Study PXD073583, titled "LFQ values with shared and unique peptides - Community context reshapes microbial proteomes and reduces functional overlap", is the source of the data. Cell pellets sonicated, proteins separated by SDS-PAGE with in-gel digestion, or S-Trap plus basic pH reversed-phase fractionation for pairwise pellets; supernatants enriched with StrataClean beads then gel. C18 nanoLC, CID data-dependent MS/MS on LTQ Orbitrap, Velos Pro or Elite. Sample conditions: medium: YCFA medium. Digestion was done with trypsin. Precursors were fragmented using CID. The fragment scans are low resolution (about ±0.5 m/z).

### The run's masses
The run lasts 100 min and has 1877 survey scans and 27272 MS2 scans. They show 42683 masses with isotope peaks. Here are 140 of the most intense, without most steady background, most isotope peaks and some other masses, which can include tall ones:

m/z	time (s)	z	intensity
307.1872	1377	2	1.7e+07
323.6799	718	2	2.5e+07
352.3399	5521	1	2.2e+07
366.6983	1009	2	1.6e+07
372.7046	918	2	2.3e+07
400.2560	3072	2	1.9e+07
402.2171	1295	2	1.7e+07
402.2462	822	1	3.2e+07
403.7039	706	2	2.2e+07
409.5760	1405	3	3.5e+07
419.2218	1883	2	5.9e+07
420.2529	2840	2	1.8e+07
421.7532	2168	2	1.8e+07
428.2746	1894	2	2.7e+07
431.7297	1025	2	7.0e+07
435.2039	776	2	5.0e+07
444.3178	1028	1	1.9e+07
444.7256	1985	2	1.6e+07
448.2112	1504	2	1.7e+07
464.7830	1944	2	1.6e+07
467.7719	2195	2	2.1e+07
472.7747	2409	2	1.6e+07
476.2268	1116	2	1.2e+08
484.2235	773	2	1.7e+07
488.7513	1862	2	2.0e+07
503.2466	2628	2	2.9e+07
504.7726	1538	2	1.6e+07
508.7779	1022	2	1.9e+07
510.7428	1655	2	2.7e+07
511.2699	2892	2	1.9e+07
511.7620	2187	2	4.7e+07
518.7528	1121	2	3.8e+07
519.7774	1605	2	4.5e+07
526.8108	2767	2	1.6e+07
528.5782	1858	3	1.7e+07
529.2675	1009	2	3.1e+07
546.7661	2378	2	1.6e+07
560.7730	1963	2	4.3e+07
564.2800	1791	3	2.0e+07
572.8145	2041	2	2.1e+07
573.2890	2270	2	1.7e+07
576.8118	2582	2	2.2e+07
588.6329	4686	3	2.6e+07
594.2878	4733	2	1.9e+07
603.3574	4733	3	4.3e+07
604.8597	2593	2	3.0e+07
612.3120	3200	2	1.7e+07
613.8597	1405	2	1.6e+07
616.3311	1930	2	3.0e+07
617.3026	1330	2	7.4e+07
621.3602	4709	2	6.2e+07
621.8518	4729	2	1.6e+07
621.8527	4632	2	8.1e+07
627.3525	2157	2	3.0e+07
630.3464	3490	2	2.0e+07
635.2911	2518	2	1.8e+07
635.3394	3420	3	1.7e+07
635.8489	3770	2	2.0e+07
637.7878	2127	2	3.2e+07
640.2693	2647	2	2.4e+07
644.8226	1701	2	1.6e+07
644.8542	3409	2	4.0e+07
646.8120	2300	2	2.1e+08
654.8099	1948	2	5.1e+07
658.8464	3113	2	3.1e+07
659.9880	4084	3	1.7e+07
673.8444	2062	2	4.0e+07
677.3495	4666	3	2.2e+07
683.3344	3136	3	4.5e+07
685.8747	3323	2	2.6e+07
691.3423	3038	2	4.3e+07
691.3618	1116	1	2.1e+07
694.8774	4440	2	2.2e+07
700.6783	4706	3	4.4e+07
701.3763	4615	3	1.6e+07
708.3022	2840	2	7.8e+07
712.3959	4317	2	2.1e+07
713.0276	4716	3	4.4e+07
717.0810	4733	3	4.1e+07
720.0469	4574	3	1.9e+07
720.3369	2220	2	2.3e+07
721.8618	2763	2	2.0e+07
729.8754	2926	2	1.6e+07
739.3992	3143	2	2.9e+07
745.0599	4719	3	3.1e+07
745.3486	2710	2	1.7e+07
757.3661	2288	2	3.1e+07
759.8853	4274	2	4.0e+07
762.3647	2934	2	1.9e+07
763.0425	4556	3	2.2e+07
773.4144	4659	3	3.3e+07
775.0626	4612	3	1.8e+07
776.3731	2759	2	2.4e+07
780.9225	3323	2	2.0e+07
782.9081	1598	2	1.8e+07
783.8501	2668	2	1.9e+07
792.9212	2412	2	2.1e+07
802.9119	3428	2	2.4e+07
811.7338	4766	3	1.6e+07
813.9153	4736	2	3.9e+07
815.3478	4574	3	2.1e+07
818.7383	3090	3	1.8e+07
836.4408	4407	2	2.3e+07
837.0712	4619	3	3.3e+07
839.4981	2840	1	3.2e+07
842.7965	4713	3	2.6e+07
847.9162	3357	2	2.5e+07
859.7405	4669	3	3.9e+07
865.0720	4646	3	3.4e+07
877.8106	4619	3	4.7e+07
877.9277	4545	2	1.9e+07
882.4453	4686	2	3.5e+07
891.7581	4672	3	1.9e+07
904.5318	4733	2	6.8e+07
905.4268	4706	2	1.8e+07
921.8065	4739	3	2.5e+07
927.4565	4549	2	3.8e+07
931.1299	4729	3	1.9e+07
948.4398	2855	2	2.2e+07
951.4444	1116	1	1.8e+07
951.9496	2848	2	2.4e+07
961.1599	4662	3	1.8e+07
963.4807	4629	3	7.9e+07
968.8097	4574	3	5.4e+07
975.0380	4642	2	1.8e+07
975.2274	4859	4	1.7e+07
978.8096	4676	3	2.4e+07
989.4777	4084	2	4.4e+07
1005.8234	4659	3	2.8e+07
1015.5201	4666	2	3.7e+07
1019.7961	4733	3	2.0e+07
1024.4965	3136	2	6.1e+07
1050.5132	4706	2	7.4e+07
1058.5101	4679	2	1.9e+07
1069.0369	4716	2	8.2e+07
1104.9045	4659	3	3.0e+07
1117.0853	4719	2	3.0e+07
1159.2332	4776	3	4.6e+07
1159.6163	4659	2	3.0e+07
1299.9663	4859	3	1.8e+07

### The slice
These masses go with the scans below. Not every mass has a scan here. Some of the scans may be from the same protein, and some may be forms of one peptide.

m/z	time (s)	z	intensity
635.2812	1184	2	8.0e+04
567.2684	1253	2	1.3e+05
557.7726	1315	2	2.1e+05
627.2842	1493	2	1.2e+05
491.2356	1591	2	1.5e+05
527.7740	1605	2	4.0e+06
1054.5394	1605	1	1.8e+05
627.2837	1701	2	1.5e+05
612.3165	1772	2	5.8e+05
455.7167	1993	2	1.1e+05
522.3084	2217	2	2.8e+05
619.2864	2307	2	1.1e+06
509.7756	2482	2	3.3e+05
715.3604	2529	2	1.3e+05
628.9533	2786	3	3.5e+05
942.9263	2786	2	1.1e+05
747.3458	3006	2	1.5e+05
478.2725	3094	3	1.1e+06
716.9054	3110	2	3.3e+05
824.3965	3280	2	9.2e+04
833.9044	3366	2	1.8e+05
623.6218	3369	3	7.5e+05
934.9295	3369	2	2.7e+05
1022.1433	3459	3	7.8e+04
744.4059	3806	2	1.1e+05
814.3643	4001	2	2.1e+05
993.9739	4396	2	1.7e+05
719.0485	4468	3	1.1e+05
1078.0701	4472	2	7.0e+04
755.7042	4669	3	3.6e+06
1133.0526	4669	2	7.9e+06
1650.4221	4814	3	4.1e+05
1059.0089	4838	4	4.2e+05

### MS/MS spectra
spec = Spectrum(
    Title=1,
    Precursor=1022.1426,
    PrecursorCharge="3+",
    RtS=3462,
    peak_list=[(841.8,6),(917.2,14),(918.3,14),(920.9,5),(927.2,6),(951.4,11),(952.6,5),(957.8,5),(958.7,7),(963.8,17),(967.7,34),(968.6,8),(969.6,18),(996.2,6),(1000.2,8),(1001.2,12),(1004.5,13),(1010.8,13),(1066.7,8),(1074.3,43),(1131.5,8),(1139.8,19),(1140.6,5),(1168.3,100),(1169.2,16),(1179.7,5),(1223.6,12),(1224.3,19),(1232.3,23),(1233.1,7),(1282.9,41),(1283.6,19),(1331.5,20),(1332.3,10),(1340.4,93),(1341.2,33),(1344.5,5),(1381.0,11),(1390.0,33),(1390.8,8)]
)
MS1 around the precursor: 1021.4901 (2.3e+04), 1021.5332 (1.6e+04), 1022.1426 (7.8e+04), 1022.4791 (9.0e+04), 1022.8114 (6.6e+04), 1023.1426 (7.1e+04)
Fragment assignments: {"y16²⁺": 917.2, "y8": 951.4, "y17²⁺": 967.7, "y26³⁺": 969.6, "b19²⁺": 1000.2, "y19²⁺": 1074.3, "b11": 1131.5, "y20²⁺": 1139.8, "y21²⁺": 1168.3, "y10": 1179.7, "b12 or y22²⁺": 1232.3, "y23²⁺": 1282.9, "y24²⁺": 1340.4, "b25-H2O²⁺": 1344.5, "y25²⁺": 1390.0}
Match: ASQVDTQGMNVTSDSQHVIDEGNEYLVK
Estimated confidence: strong, 90%

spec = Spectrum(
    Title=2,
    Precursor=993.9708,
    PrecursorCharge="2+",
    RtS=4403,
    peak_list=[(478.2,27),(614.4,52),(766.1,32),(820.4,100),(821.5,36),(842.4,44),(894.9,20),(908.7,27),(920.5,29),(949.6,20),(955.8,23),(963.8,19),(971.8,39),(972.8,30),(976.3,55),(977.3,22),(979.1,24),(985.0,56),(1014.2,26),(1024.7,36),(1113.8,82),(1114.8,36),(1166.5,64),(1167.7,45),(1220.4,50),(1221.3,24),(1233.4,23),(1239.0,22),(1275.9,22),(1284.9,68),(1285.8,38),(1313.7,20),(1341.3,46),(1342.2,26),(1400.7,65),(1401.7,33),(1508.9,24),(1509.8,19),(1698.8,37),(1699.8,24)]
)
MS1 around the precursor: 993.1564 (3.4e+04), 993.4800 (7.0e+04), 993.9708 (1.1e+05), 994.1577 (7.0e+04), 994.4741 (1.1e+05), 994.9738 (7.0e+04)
Fragment assignments: {"y4": 614.4, "y6": 842.4, "y7": 955.8, "p-H2O²⁺": 985.0, "y10": 1313.7, "y11": 1400.7, "y11 iso1": 1401.7}
Match: LSASDISNDEIDIYEFR
Estimated confidence: strong, 90%

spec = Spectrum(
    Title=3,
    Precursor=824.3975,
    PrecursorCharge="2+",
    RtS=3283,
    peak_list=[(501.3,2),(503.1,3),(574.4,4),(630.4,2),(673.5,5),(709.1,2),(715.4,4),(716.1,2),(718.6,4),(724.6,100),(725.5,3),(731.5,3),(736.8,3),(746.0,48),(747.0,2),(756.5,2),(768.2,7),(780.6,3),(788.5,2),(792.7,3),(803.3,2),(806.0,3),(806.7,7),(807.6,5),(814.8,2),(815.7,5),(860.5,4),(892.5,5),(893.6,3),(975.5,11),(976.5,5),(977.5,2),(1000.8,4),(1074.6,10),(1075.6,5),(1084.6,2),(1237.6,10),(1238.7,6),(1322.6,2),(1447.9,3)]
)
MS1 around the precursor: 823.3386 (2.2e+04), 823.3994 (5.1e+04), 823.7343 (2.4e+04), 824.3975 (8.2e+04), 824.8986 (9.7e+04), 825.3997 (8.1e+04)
Fragment assignments: {"y3": 501.3, "b5": 574.4, "y4": 630.4, "b6": 673.5, "y11²⁺": 724.6, "y5": 731.5, "y12²⁺": 768.2, "b7": 788.5, "p-H2O²⁺": 815.7, "y6": 860.5, "y7": 975.5, "y7 iso1": 976.5, "y8": 1074.6, "y8 iso1": 1075.6, "y9": 1237.6, "y9 iso1": 1238.7, "y11": 1447.9}
Match: ISPIYVDETEYYR
Estimated confidence: very strong, 99%

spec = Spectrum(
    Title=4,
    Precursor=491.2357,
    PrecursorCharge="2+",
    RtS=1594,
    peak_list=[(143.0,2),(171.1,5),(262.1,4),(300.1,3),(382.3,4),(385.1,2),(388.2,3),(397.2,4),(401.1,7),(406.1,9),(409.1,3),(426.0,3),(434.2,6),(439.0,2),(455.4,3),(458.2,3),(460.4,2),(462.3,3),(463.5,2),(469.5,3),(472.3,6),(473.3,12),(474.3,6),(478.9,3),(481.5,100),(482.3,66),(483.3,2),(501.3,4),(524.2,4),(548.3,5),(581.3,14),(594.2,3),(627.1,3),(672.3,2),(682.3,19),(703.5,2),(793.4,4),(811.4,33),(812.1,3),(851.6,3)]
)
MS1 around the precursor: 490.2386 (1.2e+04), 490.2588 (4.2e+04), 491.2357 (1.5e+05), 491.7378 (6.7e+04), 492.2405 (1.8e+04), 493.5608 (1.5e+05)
Fragment assignments: {"a2": 143.0, "b2": 171.1, "y2": 262.1, "b3": 300.1, "b4": 401.1, "y7²⁺": 406.1, "y3": 409.1, "b5": 458.2, "y4": 524.2, "y5": 581.3, "y6": 682.3, "y7-H2O": 793.4, "y7": 811.4}
Match: AVETGDFSR
Estimated confidence: very strong, 99%

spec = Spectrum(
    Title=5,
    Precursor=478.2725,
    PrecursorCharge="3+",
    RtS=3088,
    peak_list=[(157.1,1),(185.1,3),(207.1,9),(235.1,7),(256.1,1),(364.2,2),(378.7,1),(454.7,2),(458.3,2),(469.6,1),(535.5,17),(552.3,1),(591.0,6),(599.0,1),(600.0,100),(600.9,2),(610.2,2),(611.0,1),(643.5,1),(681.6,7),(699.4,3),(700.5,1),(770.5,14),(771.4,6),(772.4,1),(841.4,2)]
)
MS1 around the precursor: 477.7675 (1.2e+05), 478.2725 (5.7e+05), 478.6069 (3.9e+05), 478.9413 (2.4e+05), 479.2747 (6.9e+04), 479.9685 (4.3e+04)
Fragment assignments: {"a2": 207.1, "b2": 235.1, "y12³⁺": 454.7, "y10²⁺": 535.5, "y11-H2O²⁺": 591.0, "y11²⁺": 600.0, "y12²⁺": 681.6}
Match: AYELSLLGKPVDK
Estimated confidence: very strong, 99%

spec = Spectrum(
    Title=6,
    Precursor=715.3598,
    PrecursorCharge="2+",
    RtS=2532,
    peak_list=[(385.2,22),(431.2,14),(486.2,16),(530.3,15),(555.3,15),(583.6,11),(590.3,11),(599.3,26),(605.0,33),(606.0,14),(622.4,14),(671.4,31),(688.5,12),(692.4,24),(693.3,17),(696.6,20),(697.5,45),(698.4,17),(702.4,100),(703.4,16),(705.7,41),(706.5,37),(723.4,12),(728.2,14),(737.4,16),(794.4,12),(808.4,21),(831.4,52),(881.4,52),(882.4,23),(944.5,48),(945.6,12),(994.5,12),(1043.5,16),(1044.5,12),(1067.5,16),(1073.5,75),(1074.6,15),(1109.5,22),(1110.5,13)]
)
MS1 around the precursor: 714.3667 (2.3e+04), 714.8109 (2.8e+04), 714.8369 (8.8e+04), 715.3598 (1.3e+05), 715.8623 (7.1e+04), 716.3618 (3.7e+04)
Fragment assignments: {"b5": 486.2, "b6": 599.3, "y12²⁺": 622.4, "y7": 702.4, "y7 iso1": 703.4, "y8": 831.4, "y9": 944.5, "y9 iso1": 945.6, "y10": 1073.5, "y10 iso1": 1074.6}
Match: DAGIELEPQGSSVK
Estimated confidence: strong, 90%

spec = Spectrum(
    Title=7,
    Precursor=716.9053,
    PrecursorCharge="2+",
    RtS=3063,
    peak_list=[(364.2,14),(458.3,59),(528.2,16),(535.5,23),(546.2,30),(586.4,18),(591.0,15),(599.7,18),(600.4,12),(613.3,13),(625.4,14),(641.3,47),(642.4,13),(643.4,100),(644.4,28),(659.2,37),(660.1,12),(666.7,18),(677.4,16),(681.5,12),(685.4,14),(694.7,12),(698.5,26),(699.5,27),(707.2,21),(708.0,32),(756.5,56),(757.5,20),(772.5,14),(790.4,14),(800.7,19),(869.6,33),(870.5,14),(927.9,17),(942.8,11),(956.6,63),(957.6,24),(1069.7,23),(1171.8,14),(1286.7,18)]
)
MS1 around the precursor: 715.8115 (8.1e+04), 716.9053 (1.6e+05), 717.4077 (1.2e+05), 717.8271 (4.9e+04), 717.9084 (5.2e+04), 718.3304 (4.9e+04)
Fragment assignments: {"b3": 364.2, "y4": 458.3, "y10²⁺": 535.5, "b5-H2O": 546.2, "y5": 586.4, "y6-H2O": 625.4, "y6": 643.4, "y6 iso1": 644.4, "b6": 677.4, "y12²⁺": 681.5, "p-H2O²⁺": 708.0, "y7": 756.5, "y7 iso1": 757.5, "b7-H2O": 772.5, "b7": 790.4, "y8": 869.6, "y8 iso1": 870.5, "y9": 956.6, "y10": 1069.7, "b11": 1171.8, "b12": 1286.7}
Match: AYELSLLGKPVDK
Estimated confidence: very strong, 99%

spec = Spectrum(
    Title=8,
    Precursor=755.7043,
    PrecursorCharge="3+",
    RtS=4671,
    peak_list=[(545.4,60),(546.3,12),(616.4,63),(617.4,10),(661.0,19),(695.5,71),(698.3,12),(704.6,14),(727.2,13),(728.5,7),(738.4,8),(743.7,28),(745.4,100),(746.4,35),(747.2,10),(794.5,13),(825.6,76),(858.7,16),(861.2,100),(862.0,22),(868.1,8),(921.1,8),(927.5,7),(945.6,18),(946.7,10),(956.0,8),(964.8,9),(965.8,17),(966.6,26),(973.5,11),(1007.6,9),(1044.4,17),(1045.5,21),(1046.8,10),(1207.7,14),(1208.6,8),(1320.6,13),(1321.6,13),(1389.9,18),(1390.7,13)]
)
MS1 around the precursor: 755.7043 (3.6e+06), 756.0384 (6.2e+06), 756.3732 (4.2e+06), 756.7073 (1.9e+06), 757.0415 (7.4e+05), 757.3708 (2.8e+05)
Fragment assignments: {"y5": 545.4, "y5 iso1": 546.3, "y6": 616.4, "y6 iso1": 617.4, "b11²⁺": 661.0, "b12-H2O²⁺": 695.5, "b12²⁺": 704.6, "y7": 745.4, "y7 iso1": 746.4, "b7": 794.5, "b14²⁺": 825.6, "y8 or y15-H2O²⁺": 858.7, "b15²⁺": 861.2, "y9-H2O": 927.5, "y9": 945.6, "y9 iso1": 946.7, "y17²⁺": 973.5, "b18-H2O²⁺": 1007.6, "b9": 1044.4, "b10": 1207.7, "b10 iso1": 1208.6, "b11": 1320.6, "b11 iso1": 1321.6}
Match: VGYPDDFSYYLSLEAPITSK
Estimated confidence: strong, 90%

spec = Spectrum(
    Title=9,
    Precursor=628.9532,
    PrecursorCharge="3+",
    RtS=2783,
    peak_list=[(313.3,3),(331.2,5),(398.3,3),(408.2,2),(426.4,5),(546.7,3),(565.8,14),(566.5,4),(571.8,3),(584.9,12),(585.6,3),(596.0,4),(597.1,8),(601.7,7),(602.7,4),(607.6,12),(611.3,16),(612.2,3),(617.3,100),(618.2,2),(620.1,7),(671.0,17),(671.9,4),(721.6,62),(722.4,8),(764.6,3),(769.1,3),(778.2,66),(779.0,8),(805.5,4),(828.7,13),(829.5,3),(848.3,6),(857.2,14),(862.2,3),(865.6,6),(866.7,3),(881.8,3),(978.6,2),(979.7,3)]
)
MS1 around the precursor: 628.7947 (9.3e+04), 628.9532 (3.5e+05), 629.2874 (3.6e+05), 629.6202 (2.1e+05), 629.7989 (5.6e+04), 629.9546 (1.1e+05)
Fragment assignments: {"b4": 331.2, "y15-H2O³⁺": 565.8, "y16-H2O³⁺": 584.9, "y11²⁺": 671.0, "y12²⁺": 721.6, "y13²⁺": 778.2, "y14²⁺": 828.7, "y15²⁺": 857.2}
Match: DGGTLTSNVIDMHSM(ox)YK
Estimated confidence: weak, 45%
Also possible: DGGTLTSNVIDM(ox)HSMYK [weak, 40%]
Same sequence; the site is what is uncertain.

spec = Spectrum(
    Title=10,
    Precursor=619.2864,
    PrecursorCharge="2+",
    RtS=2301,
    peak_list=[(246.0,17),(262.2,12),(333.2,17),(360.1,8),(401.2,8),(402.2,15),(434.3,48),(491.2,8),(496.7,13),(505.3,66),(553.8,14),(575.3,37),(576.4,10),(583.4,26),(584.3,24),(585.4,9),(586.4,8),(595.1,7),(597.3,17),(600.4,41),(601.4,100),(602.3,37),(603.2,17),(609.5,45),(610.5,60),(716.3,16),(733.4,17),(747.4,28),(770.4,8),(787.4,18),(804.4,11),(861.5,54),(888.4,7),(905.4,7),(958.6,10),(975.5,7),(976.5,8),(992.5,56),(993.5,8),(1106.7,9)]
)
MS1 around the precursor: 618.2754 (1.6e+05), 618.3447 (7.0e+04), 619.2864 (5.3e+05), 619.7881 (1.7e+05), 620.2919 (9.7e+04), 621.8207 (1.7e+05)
Fragment assignments: {"b2": 246.0, "y2": 262.2, "y3": 333.2, "b3-NH3": 360.1, "y4": 434.3, "b4": 491.2, "y9²⁺": 496.7, "y5": 505.3, "y10²⁺": 553.8, "y6-NH3": 601.4, "y6-NH3 iso1": 602.3, "p-H2O²⁺": 610.5, "b6-NH3": 716.3, "b6": 733.4, "y7": 747.4, "b7-NH3": 787.4, "b7": 804.4, "y8": 861.5, "b8-NH3": 888.4, "b8": 905.4, "y9-NH3": 975.5, "b9": 976.5, "y9": 992.5, "y9 iso1": 993.5, "y10": 1106.7}
Match: MNMNELATASR
Estimated confidence: very strong, 99%

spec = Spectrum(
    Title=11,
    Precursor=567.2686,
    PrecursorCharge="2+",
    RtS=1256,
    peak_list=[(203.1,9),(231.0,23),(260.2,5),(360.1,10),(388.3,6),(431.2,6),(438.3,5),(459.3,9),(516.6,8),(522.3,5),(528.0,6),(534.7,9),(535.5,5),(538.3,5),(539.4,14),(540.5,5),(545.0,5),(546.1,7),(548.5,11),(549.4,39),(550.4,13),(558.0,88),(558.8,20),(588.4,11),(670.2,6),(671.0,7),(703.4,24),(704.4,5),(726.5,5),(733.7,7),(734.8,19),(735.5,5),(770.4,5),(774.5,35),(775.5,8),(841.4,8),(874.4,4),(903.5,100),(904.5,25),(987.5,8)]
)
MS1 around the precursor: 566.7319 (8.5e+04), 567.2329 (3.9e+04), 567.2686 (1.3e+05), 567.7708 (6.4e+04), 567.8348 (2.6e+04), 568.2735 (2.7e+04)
Fragment assignments: {"a2": 203.1, "b2": 231.0, "y2": 260.2, "b3": 360.1, "y3": 388.3, "b4": 431.2, "y4": 459.3, "b5": 546.1, "p-H2O²⁺": 558.0, "y5": 588.4, "y6": 703.4, "y6 iso1": 704.4, "y7": 774.5, "y7 iso1": 775.5, "b8": 874.4, "y8": 903.5, "y8 iso1": 904.5, "b9": 987.5}
Match: TEEADEAQIK
Estimated confidence: very strong, 99%

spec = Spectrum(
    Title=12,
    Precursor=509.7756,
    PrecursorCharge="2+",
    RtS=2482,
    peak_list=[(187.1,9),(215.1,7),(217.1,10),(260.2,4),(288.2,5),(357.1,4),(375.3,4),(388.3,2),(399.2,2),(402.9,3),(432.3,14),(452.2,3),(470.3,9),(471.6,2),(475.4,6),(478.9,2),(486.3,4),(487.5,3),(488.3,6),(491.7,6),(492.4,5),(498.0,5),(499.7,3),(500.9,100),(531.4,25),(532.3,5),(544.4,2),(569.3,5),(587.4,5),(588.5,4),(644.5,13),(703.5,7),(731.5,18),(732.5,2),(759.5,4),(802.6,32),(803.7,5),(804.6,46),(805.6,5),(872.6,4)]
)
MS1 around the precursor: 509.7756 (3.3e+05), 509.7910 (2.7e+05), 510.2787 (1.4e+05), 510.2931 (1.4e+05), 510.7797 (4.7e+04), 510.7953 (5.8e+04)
Fragment assignments: {"b2": 217.1, "b3": 288.2, "b4-H2O": 357.1, "y4": 432.3, "b5-H2O": 470.3, "b5": 488.3, "p-H2O²⁺": 500.9, "y5": 531.4, "y5 iso1": 532.3, "b6-H2O": 569.3, "b6": 587.4, "y6": 644.5, "y7": 731.5, "y7 iso1": 732.5, "b8": 759.5, "y8": 802.6, "y8 iso1": 803.7, "b9": 872.6}
Match: TDASIVGDLK
Estimated confidence: very strong, 99%

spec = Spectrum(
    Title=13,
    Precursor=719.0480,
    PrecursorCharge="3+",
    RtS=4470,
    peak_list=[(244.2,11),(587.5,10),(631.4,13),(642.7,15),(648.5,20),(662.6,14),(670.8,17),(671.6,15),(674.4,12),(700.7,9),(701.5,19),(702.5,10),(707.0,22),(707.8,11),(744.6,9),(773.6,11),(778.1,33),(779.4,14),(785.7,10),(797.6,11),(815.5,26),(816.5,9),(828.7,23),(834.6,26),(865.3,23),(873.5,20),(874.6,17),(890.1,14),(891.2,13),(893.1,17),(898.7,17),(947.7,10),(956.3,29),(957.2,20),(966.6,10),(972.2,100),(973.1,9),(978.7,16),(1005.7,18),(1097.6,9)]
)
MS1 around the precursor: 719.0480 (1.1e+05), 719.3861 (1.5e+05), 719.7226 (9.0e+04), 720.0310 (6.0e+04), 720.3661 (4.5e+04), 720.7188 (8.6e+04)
Fragment assignments: {"y2": 244.2, "y5": 631.4, "y12²⁺": 670.8, "a6": 674.4, "y6": 744.6, "y14²⁺": 778.1, "b7-H2O": 797.6, "b7": 815.5, "b7 iso1": 816.5, "y15²⁺": 828.7, "y7": 873.5, "y16²⁺": 893.1, "b17-H2O²⁺": 947.7, "y8": 972.2, "y8 iso1": 973.1}
Match: EQLETTLPGLTVELQQMPK
Estimated confidence: very strong, 99%

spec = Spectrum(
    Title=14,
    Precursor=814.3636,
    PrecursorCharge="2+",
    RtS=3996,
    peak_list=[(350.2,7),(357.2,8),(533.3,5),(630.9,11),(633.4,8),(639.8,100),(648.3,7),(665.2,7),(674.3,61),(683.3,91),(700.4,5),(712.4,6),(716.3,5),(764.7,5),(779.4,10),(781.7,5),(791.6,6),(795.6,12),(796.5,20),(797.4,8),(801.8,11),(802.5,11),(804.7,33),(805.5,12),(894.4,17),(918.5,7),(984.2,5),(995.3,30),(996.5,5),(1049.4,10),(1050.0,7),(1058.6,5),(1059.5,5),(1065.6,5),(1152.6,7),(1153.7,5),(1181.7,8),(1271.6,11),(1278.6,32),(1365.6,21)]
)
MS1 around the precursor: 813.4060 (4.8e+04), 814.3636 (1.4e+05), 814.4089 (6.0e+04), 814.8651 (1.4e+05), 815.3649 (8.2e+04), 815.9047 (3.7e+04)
Fragment assignments: {"b3": 350.2, "y4": 533.3, "y10-H2O²⁺": 630.9, "b5": 633.4, "y10²⁺": 639.8, "y5": 648.3, "y11-H2O²⁺": 674.3, "y11²⁺": 683.3, "b6-H2O": 716.3, "y6": 779.4, "y7": 894.4, "y8": 995.3, "y8 iso1": 996.5, "y9": 1181.7, "y10": 1278.6, "y11": 1365.6}
Match: VYSPWTDMDQVMR
Estimated confidence: very strong, 99%

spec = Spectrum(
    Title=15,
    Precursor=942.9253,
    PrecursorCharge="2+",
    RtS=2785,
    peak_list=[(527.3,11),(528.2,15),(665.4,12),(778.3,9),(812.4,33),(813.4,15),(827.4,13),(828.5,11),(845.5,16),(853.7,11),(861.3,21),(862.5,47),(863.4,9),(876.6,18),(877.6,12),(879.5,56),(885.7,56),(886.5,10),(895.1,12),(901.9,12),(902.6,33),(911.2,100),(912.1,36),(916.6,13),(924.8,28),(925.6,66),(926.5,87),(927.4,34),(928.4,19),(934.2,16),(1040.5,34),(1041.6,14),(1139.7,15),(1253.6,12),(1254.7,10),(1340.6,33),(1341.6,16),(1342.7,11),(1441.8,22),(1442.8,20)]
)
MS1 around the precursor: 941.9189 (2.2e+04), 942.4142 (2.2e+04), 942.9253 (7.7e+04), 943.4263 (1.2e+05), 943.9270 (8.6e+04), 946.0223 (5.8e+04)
Fragment assignments: {"b6-H2O": 527.3, "y4": 528.2, "y5": 665.4, "y13²⁺": 778.3, "y6": 812.4, "y6 iso1": 813.4, "b9-H2O": 827.4, "b9": 845.5, "y16-H2O²⁺": 876.6, "y16²⁺": 885.7, "p-H2O²⁺": 934.2, "y8": 1040.5, "y8 iso1": 1041.6, "y9": 1139.7, "y10": 1253.6, "y10 iso1": 1254.7, "y11": 1340.6, "y11 iso1": 1341.6, "y12": 1441.8, "y12 iso1": 1442.8}
Match: DGGTLTSNVIDM(ox)HSMYK
Estimated confidence: moderate, 75%
Also possible: DGGTLTSNVIDMHSM(ox)YK [very weak, 25%]
Same sequence; the site is what is uncertain.

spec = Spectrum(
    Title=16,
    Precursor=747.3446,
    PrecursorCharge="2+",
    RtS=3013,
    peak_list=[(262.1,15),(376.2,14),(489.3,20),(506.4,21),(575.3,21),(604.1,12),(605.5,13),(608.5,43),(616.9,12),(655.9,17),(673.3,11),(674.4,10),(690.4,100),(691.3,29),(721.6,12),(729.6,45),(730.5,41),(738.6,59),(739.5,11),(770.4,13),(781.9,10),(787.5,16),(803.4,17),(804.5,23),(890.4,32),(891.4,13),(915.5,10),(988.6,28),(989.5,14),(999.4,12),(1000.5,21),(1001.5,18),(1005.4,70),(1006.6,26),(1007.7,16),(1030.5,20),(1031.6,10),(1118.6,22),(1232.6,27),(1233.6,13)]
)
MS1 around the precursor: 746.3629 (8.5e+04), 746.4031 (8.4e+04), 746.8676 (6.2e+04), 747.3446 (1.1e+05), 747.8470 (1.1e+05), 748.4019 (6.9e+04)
Fragment assignments: {"b2": 262.1, "b3": 376.2, "b4": 489.3, "y5": 575.3, "b5": 604.1, "y11²⁺": 616.9, "b6-H2O or y6-NH3": 673.3, "y6": 690.4, "p-H2O²⁺": 738.6, "b7-NH3": 787.5, "y7": 803.4, "b7": 804.5, "y8": 890.4, "y8 iso1": 891.4, "y9": 1005.4, "y9 iso1": 1006.6, "y10": 1118.6, "y11": 1232.6, "y11 iso1": 1233.6}
Match: NFNIDSLN(deam)GDQQK
Estimated confidence: strong, 95%

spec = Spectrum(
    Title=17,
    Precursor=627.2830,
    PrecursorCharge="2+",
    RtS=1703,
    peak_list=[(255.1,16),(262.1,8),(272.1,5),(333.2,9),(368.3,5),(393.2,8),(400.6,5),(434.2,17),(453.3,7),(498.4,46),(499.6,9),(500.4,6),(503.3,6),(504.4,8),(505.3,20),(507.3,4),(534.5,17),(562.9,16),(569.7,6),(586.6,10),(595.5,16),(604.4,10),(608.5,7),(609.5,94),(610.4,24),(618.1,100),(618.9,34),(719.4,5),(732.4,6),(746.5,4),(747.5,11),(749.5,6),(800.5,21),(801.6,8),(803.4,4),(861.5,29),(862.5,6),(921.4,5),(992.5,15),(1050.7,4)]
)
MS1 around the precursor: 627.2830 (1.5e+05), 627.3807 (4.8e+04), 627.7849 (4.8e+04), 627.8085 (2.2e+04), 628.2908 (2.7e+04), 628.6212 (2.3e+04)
Against scan 10, the neutral mass is about 15.99 Da heavier. Shared peaks include scan 10's y3, y4, y5, y7, y8 and y9. Shifted by that mass: scan 10's b4 to 507.3, b6 to 749.5, b8 to 921.4.
Fragment assignments: {"b2 or y2": 262.1, "y3": 333.2, "b3": 393.2, "y4": 434.2, "y5": 505.3, "b4": 507.3, "p-H2O²⁺": 618.1, "b6-NH3": 732.4, "y7": 747.5, "b6": 749.5, "b7-NH3": 803.4, "y8": 861.5, "y8 iso1": 862.5, "b8": 921.4, "y9": 992.5}
Match: M(ox)NMNELATASR
Estimated confidence: moderate, 65%
Also possible: MNM(ox)NELATASR [very weak, 35%]
Same sequence; the site is what is uncertain.

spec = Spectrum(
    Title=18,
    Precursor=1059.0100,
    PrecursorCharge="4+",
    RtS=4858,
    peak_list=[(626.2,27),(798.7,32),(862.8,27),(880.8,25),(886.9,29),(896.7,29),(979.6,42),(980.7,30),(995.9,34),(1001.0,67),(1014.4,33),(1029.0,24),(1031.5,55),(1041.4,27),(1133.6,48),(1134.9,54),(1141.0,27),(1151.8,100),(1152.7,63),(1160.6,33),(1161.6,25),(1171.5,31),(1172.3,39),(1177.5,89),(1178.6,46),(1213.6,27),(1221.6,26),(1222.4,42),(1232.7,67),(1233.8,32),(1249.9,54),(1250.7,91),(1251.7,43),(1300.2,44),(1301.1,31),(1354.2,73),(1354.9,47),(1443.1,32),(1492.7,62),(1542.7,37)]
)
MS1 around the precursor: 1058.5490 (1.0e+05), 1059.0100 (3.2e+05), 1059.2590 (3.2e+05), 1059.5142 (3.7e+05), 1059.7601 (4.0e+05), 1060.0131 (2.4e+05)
Fragment assignments: {"y11²⁺": 626.2, "b14²⁺": 896.7, "y8": 979.6, "y8 iso1": 980.7, "y10": 1151.8, "y10 iso1": 1152.7, "b9": 1177.5, "b9 iso1": 1178.6, "y21²⁺": 1221.6, "y11": 1250.7, "y11 iso1": 1251.7, "b23²⁺": 1443.1, "b24²⁺": 1492.7}
Match: DYYENEAYEPYIQLYNQYLANLLVVN(deam)GFTQEEAVR
Estimated confidence: weak, 45%
Also possible: none of these [weak, 55%]

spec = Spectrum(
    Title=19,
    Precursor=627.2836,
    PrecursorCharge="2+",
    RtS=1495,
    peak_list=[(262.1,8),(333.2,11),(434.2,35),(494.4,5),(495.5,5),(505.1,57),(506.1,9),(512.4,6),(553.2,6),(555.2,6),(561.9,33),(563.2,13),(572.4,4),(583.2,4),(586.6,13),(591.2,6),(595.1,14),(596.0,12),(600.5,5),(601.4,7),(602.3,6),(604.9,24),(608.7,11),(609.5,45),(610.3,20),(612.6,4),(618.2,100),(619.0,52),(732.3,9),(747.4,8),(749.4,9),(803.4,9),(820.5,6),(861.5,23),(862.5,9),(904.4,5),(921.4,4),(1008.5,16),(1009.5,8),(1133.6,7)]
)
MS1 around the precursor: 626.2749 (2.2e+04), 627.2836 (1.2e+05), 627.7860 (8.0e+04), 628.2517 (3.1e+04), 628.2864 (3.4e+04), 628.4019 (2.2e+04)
Relative to scan 10, the neutral mass is about 15.99 Da heavier. The peaks in common include scan 10's y2, y3, y4, y7 and y8. Moved by the same mass, divided by the ion's charge: that scan's b6 to 749.4, b7 to 820.5, b8 to 921.4, y9 to 1008.5, y10²⁺ to 561.9.
Fragment assignments: {"y2": 262.1, "y3": 333.2, "y4": 434.2, "y5 or y9²⁺": 505.1, "y10²⁺": 561.9, "y6-H2O": 600.5, "y6-NH3": 601.4, "p-H2O²⁺": 618.2, "b6-NH3": 732.3, "y7": 747.4, "b6": 749.4, "b7-NH3": 803.4, "b7": 820.5, "y8": 861.5, "y8 iso1": 862.5, "b8-NH3": 904.4, "b8": 921.4, "y9": 1008.5, "y9 iso1": 1009.5}
Match: MNM(ox)NELATASR
Estimated confidence: very strong, 99%

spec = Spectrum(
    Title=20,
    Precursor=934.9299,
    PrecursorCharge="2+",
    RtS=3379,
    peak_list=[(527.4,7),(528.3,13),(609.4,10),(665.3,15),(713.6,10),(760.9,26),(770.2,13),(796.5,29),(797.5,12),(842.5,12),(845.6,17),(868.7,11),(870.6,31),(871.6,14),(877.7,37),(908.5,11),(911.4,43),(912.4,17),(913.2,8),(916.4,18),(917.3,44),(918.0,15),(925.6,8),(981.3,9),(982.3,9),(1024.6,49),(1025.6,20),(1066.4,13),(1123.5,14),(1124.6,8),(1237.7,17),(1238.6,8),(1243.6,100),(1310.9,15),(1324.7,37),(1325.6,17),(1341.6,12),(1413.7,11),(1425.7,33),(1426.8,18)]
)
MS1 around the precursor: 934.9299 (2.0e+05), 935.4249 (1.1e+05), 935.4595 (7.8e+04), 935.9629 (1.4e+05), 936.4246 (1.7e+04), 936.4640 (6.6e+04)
Fragment assignments: {"b6-H2O": 527.4, "y4": 528.3, "y5": 665.3, "y12²⁺": 713.6, "y13²⁺": 770.2, "y6": 796.5, "y6 iso1": 797.5, "b9": 845.6, "y16²⁺": 877.7, "y7": 911.4, "y7 iso1": 912.4, "y8": 1024.6, "y8 iso1": 1025.6, "y9": 1123.5, "y9 iso1": 1124.6, "y10": 1237.7, "y10 iso1": 1238.6, "y11": 1324.7, "y11 iso1": 1325.6, "b13": 1341.6, "y12": 1425.7, "y12 iso1": 1426.8}
Match: DGGTLTSNVIDMHSMYK
Estimated confidence: very strong, 99%

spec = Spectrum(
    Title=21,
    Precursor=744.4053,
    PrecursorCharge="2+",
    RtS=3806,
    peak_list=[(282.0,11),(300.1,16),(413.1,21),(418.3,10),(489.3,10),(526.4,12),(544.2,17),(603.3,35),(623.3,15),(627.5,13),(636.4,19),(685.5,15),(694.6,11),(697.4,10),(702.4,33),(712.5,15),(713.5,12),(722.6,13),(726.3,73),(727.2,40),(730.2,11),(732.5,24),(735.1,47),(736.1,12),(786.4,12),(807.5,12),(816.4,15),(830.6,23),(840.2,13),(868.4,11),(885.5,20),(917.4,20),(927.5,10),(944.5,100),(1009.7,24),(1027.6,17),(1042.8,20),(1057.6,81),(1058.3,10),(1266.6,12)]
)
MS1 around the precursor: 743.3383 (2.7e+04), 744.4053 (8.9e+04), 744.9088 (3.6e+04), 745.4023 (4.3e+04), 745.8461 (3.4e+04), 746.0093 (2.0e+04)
Fragment assignments: {"b3-H2O": 300.1, "b4-H2O": 413.1, "y4": 418.3, "y5": 489.3, "b5-H2O": 526.4, "b5": 544.2, "y6": 603.3, "y12-H2O²⁺": 627.5, "y12²⁺": 636.4, "y7": 702.4, "p-H2O²⁺": 735.1, "b7": 786.4, "y8": 830.6, "b8-NH3": 868.4, "b8": 885.5, "y9-NH3": 927.5, "y9": 944.5, "y10": 1057.6, "b12-H2O": 1266.6}
Match: DTTILNQVNATLGK
Estimated confidence: very strong, 99%

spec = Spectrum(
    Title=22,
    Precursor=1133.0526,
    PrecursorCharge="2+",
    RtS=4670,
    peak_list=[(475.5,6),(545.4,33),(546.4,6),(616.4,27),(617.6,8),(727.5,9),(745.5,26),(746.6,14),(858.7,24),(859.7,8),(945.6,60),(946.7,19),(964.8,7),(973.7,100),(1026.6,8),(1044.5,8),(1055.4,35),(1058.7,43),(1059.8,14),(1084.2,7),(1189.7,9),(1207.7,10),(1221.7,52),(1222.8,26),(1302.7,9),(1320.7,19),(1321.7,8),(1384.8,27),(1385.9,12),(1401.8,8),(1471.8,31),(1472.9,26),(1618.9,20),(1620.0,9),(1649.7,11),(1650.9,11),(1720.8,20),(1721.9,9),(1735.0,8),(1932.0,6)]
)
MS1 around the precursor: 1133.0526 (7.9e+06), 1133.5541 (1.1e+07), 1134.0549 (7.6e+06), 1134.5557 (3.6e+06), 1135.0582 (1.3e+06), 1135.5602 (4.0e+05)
The same neutral mass as scan 8, in a different charge state and at about the same time. Shared peaks include scan 8's b9, b10, b11, y5, y6, y7, y9 and y17²⁺.
Fragment assignments: {"y5": 545.4, "y5 iso1": 546.4, "y6": 616.4, "y6 iso1": 617.6, "y7-H2O or y13-H2O²⁺": 727.5, "y7": 745.5, "y7 iso1": 746.6, "y8 or y15-H2O²⁺": 858.7, "y9": 945.6, "y9 iso1": 946.7, "y17-H2O²⁺": 964.8, "y17²⁺": 973.7, "b9-H2O": 1026.6, "b9": 1044.5, "y18²⁺": 1055.4, "y10": 1058.7, "y10 iso1": 1059.8, "b10-H2O": 1189.7, "b10": 1207.7, "y11": 1221.7, "y11 iso1": 1222.8, "b11-H2O": 1302.7, "b11": 1320.7, "b11 iso1": 1321.7, "y12": 1384.8, "y12 iso1": 1385.9, "y13": 1471.8, "y13 iso1": 1472.9, "y14": 1618.9, "y14 iso1": 1620.0, "b14": 1649.7, "b15": 1720.8, "b15 iso1": 1721.9}
Match: VGYPDDFSYYLSLEAPITSK
Estimated confidence: very strong, 99%

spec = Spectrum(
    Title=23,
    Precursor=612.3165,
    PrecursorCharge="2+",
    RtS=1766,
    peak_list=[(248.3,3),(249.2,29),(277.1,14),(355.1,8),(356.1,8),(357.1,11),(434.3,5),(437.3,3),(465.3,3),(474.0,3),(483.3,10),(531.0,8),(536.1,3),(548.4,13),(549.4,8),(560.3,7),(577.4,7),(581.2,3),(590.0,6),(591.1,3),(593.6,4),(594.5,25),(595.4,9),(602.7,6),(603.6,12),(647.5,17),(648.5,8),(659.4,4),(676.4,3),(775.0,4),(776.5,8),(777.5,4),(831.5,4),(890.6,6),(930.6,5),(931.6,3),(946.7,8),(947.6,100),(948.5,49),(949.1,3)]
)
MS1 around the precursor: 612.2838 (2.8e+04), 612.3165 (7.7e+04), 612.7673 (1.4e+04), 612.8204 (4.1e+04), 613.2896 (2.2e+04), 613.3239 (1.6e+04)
Fragment assignments: {"y2": 248.3, "a2": 249.2, "b2": 277.1, "y4": 434.3, "y9-H2O²⁺": 465.3, "y10²⁺": 531.0, "y5": 548.4, "b5-NH3": 560.3, "b5": 577.4, "p-H2O²⁺": 603.6, "y6": 647.5, "y6 iso1": 648.5, "b6-NH3": 659.4, "b6": 676.4, "y7": 776.5, "y7 iso1": 777.5, "y8": 890.6, "y9-NH3": 930.6, "y9-NH3 iso1": 931.6, "y9": 947.6, "y9 iso1": 948.5}
Match: YIGNEVNSVTK
Estimated confidence: very strong, 99%

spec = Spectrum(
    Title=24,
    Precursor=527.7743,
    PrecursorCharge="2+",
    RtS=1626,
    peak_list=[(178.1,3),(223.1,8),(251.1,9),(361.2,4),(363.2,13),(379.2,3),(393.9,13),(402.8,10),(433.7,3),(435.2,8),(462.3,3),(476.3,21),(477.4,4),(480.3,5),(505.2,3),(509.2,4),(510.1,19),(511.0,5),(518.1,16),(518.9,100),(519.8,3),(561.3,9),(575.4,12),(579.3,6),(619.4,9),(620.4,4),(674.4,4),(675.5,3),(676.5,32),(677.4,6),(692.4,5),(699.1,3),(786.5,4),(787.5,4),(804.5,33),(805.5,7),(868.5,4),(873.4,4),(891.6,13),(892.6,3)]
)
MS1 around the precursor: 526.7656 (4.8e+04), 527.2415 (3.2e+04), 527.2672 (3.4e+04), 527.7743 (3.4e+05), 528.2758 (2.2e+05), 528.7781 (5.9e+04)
Fragment assignments: {"a2": 223.1, "b2": 251.1, "b3-H2O": 361.2, "y3": 363.2, "b3": 379.2, "y7-H2O²⁺": 393.9, "y7²⁺": 402.8, "b4-H2O": 462.3, "y4": 476.3, "y4 iso1": 477.4, "b4": 480.3, "p-H2O²⁺": 518.9, "b5-H2O": 561.3, "y5": 575.4, "b5": 579.3, "b6-H2O": 674.4, "y6": 676.5, "y6 iso1": 677.4, "b6": 692.4, "y7-H2O": 786.5, "y7": 804.5, "y7 iso1": 805.5, "y8-H2O": 873.4, "y8": 891.6, "y8 iso1": 892.6}
Match: YSQTVLTDK
Estimated confidence: very strong, 99%

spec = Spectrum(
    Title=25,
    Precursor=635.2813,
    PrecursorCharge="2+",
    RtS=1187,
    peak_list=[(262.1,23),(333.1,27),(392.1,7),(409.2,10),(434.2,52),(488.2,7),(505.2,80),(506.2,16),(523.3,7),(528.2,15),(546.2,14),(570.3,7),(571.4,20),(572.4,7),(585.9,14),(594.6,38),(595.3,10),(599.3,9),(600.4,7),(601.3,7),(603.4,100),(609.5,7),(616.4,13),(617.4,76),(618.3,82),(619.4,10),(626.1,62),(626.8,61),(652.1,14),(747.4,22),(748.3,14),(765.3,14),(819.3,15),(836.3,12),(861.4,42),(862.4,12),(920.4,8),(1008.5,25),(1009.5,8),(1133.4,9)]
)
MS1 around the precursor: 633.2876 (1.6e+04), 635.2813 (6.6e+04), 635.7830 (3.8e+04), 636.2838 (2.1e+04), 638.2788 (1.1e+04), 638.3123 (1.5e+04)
Against scan 19, this peptide measures about 16.00 Da heavier. The peaks in common include that scan's y3, y4, y7, y8 and y9. Shifted by that mass: that scan's b6 to 765.3, b7 to 836.3.
Fragment assignments: {"b2 or y2": 262.1, "y3": 333.1, "b3-NH3": 392.1, "b3": 409.2, "y4": 434.2, "y5-NH3": 488.2, "y5": 505.2, "b4": 523.3, "y6-NH3": 601.3, "y6": 618.3, "y6 iso1": 619.4, "p-H2O²⁺": 626.1, "b5": 652.1, "y7": 747.4, "y7 iso1": 748.3, "b6": 765.3, "b7-NH3": 819.3, "b7": 836.3, "y8": 861.4, "y8 iso1": 862.4, "b8-NH3": 920.4, "y9": 1008.5, "y9 iso1": 1009.5}
Match: M(ox)NM(ox)NELATASR
Estimated confidence: very strong, 99%

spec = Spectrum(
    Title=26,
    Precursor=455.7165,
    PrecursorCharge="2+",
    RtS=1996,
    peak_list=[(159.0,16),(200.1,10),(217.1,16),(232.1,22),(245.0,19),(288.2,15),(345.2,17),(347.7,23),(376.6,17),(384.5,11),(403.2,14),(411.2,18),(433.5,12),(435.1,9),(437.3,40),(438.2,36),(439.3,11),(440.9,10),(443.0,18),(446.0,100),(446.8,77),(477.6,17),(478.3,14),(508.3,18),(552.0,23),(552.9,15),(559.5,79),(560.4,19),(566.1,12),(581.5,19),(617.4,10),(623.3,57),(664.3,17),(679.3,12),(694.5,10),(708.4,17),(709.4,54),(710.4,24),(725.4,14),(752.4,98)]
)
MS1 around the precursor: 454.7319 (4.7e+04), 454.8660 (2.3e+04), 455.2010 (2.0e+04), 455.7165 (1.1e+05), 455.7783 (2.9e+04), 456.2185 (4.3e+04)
Fragment assignments: {"b2": 159.0, "y2": 232.1, "b3": 288.2, "y3": 345.2, "b4": 403.2, "p-H2O²⁺": 446.8, "y4": 508.3, "b5": 566.1, "y5": 623.3, "b6": 679.3, "y6": 752.4}
Match: SAEDYLGR
Estimated confidence: very strong, 99%

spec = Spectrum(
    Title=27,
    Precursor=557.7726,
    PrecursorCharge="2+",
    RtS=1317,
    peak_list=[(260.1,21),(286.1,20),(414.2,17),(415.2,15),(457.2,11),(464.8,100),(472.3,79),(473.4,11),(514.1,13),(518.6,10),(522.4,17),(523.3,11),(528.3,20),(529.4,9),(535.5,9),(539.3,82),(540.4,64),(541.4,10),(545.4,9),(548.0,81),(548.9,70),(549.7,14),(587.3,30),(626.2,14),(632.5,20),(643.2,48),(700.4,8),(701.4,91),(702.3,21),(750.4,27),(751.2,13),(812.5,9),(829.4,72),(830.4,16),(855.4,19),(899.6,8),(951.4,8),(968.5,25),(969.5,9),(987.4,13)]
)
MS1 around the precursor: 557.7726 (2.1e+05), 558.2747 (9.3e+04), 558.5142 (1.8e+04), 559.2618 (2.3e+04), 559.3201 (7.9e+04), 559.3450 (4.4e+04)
Fragment assignments: {"y2": 260.1, "b3": 286.1, "b4": 414.2, "y8²⁺": 464.8, "y4": 472.3, "y4 iso1": 473.4, "y9²⁺": 522.4, "b5": 528.3, "b5 iso1": 529.4, "y5": 587.3, "b6-NH3": 626.2, "b6": 643.2, "y6": 701.4, "y6 iso1": 702.3, "y7": 829.4, "y7 iso1": 830.4, "b8": 855.4, "b9-NH3": 951.4, "b9": 968.5, "b9 iso1": 969.5}
Match: ADVQNDPDIK
Estimated confidence: very strong, 99%

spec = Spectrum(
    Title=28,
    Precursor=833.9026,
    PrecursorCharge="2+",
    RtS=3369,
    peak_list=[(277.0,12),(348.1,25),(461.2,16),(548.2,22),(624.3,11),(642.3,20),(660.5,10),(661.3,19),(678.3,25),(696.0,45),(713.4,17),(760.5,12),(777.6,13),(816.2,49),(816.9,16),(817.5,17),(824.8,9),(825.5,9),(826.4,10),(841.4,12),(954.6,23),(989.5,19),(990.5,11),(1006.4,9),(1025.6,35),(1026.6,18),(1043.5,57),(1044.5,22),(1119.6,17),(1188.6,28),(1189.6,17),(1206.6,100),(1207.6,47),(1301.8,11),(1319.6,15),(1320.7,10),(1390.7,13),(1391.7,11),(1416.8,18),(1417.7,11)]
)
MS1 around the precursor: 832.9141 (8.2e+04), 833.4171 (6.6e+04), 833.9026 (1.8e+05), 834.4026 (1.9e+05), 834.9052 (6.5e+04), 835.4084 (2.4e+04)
Fragment assignments: {"b3-H2O": 348.1, "b4-H2O": 461.2, "b5-H2O": 624.3, "b5": 642.3, "y6-NH3": 661.3, "y6": 678.3, "b6": 713.4, "y13²⁺": 777.6, "p-H2O²⁺": 824.8, "b7": 826.4, "y7": 841.4, "y8": 954.6, "b8": 989.5, "b8 iso1": 990.5, "y9": 1025.6, "y9 iso1": 1026.6, "y10": 1188.6, "y10 iso1": 1189.6, "y11": 1301.8, "y12": 1416.8, "y12 iso1": 1417.7}
Match: LHDLYALYSDTEAR
Estimated confidence: strong, 90%

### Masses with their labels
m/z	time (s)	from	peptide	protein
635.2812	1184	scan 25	M(ox)NM(ox)NELATASR	Acetolactate synthase (A0A1M5PNS0)
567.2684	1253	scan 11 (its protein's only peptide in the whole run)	TEEADEAQIK	GTPase, G3E family (A0A1M6B2W7) (rests on one peptide)
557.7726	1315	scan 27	ADVQNDPDIK	site-specific DNA-methyltransferase (adenine-specific) (A0A1M6FG13)
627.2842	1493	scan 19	MNM(ox)NELATASR	Acetolactate synthase (A0A1M5PNS0)
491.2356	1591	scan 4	AVETGDFSR	5-bromo-4-chloroindolyl phosphate hydrolysis protein (A0A1M5ZYD5)
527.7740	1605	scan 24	YSQTVLTDK	Acetolactate synthase (A0A1M5PNS0)
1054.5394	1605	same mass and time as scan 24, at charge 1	YSQTVLTDK	Acetolactate synthase (A0A1M5PNS0)
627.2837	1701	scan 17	M(ox)NMNELATASR (site uncertain)	Acetolactate synthase (A0A1M5PNS0)
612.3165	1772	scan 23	YIGNEVNSVTK	Radical SAM family uncharacterized protein (A0A1M5ZGD0)
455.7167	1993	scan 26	SAEDYLGR	site-specific DNA-methyltransferase (adenine-specific) (A0A1M6FG13)
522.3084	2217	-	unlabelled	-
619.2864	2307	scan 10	MNMNELATASR	Acetolactate synthase (A0A1M5PNS0)
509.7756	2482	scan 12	TDASIVGDLK	Acetolactate synthase (A0A1M5PNS0)
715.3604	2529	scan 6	DAGIELEPQGSSVK	site-specific DNA-methyltransferase (adenine-specific) (A0A1M6FG13)
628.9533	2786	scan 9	DGGTLTSNVIDMHSM(ox)YK (site uncertain)	Putative endopeptidase (A0A1M6EM26)
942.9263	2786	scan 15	DGGTLTSNVIDM(ox)HSMYK (site uncertain)	Putative endopeptidase (A0A1M6EM26)
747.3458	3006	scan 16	NFNIDSLN(deam)GDQQK	site-specific DNA-methyltransferase (adenine-specific) (A0A1M6FG13)
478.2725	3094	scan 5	AYELSLLGKPVDK	Putative endopeptidase (A0A1M6EM26)
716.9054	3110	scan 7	AYELSLLGKPVDK	Putative endopeptidase (A0A1M6EM26)
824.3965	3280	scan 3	ISPIYVDETEYYR	site-specific DNA-methyltransferase (adenine-specific) (A0A1M6FG13)
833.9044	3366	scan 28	LHDLYALYSDTEAR	Putative endopeptidase (A0A1M6EM26)
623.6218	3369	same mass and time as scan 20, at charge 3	DGGTLTSNVIDMHSMYK	Putative endopeptidase (A0A1M6EM26)
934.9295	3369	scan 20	DGGTLTSNVIDMHSMYK	Putative endopeptidase (A0A1M6EM26)
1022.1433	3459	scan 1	ASQVDTQGMNVTSDSQHVIDEGNEYLVK	5-bromo-4-chloroindolyl phosphate hydrolysis protein (A0A1M5ZYD5)
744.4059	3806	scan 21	DTTILNQVNATLGK	site-specific DNA-methyltransferase (adenine-specific) (A0A1M6FG13)
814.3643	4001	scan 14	VYSPWTDMDQVMR	Radical SAM family uncharacterized protein (A0A1M5ZGD0)
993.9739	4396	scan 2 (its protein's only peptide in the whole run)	LSASDISNDEIDIYEFR	Uncharacterized membrane protein YfhO (A0A1M5ZF11) (rests on one peptide)
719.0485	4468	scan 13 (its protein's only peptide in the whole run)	EQLETTLPGLTVELQQMPK	Oligopeptide transport system substrate-binding protein (A0A1M6B0Y4) (rests on one peptide)
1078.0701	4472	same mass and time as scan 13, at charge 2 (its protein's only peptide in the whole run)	EQLETTLPGLTVELQQMPK	Oligopeptide transport system substrate-binding protein (A0A1M6B0Y4) (rests on one peptide)
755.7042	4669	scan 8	VGYPDDFSYYLSLEAPITSK	Putative endopeptidase (A0A1M6EM26)
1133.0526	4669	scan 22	VGYPDDFSYYLSLEAPITSK	Putative endopeptidase (A0A1M6EM26)
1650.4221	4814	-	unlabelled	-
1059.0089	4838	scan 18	DYYENEAYEPYIQLYNQYLANLLVVN(deam)GFTQEEAVR (only a guess)	Putative endopeptidase (A0A1M6EM26), if the peptide is right

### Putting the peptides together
- Scans 1 and 4: 2 peptides of 5-bromo-4-chloroindolyl phosphate hydrolysis protein (SAMN02745229_02828, A0A1M5ZYD5, Butyrivibrio fibrisolvens). These scans cover residues 21-29 and 240-267 of its 410 residues.
- Scans 3, 6, 16, 21, 26 and 27: 6 peptides of site-specific DNA-methyltransferase (adenine-specific) (SAMN02745229_03904, A0A1M6FG13, Butyrivibrio fibrisolvens). These scans cover residues 18-31, 126-138, 216-228, 265-278, 301-308 and 381-390 of its 647 residues.
- Scans 5, 7, 8, 9, 15, 20, 22 and 28: 4 peptides of Putative endopeptidase (SAMN02745229_03745, A0A1M6EM26, Butyrivibrio fibrisolvens). These scans cover residues 115-128, 429-448 and 450-479 of its 685 residues. Scan 18 may belong here too.
- Scans 10, 12, 17, 19, 24 and 25: 3 peptides of Acetolactate synthase (SAMN02745229_00035, A0A1M5PNS0, Butyrivibrio fibrisolvens). These scans cover residues 311-320, 439-449 and 479-487 of its 557 residues.
- Scans 14 and 23: 2 peptides of Radical SAM family uncharacterized protein (SAMN02745229_02263, A0A1M5ZGD0, Butyrivibrio fibrisolvens). These scans cover residues 21-31 and 75-87 of its 633 residues.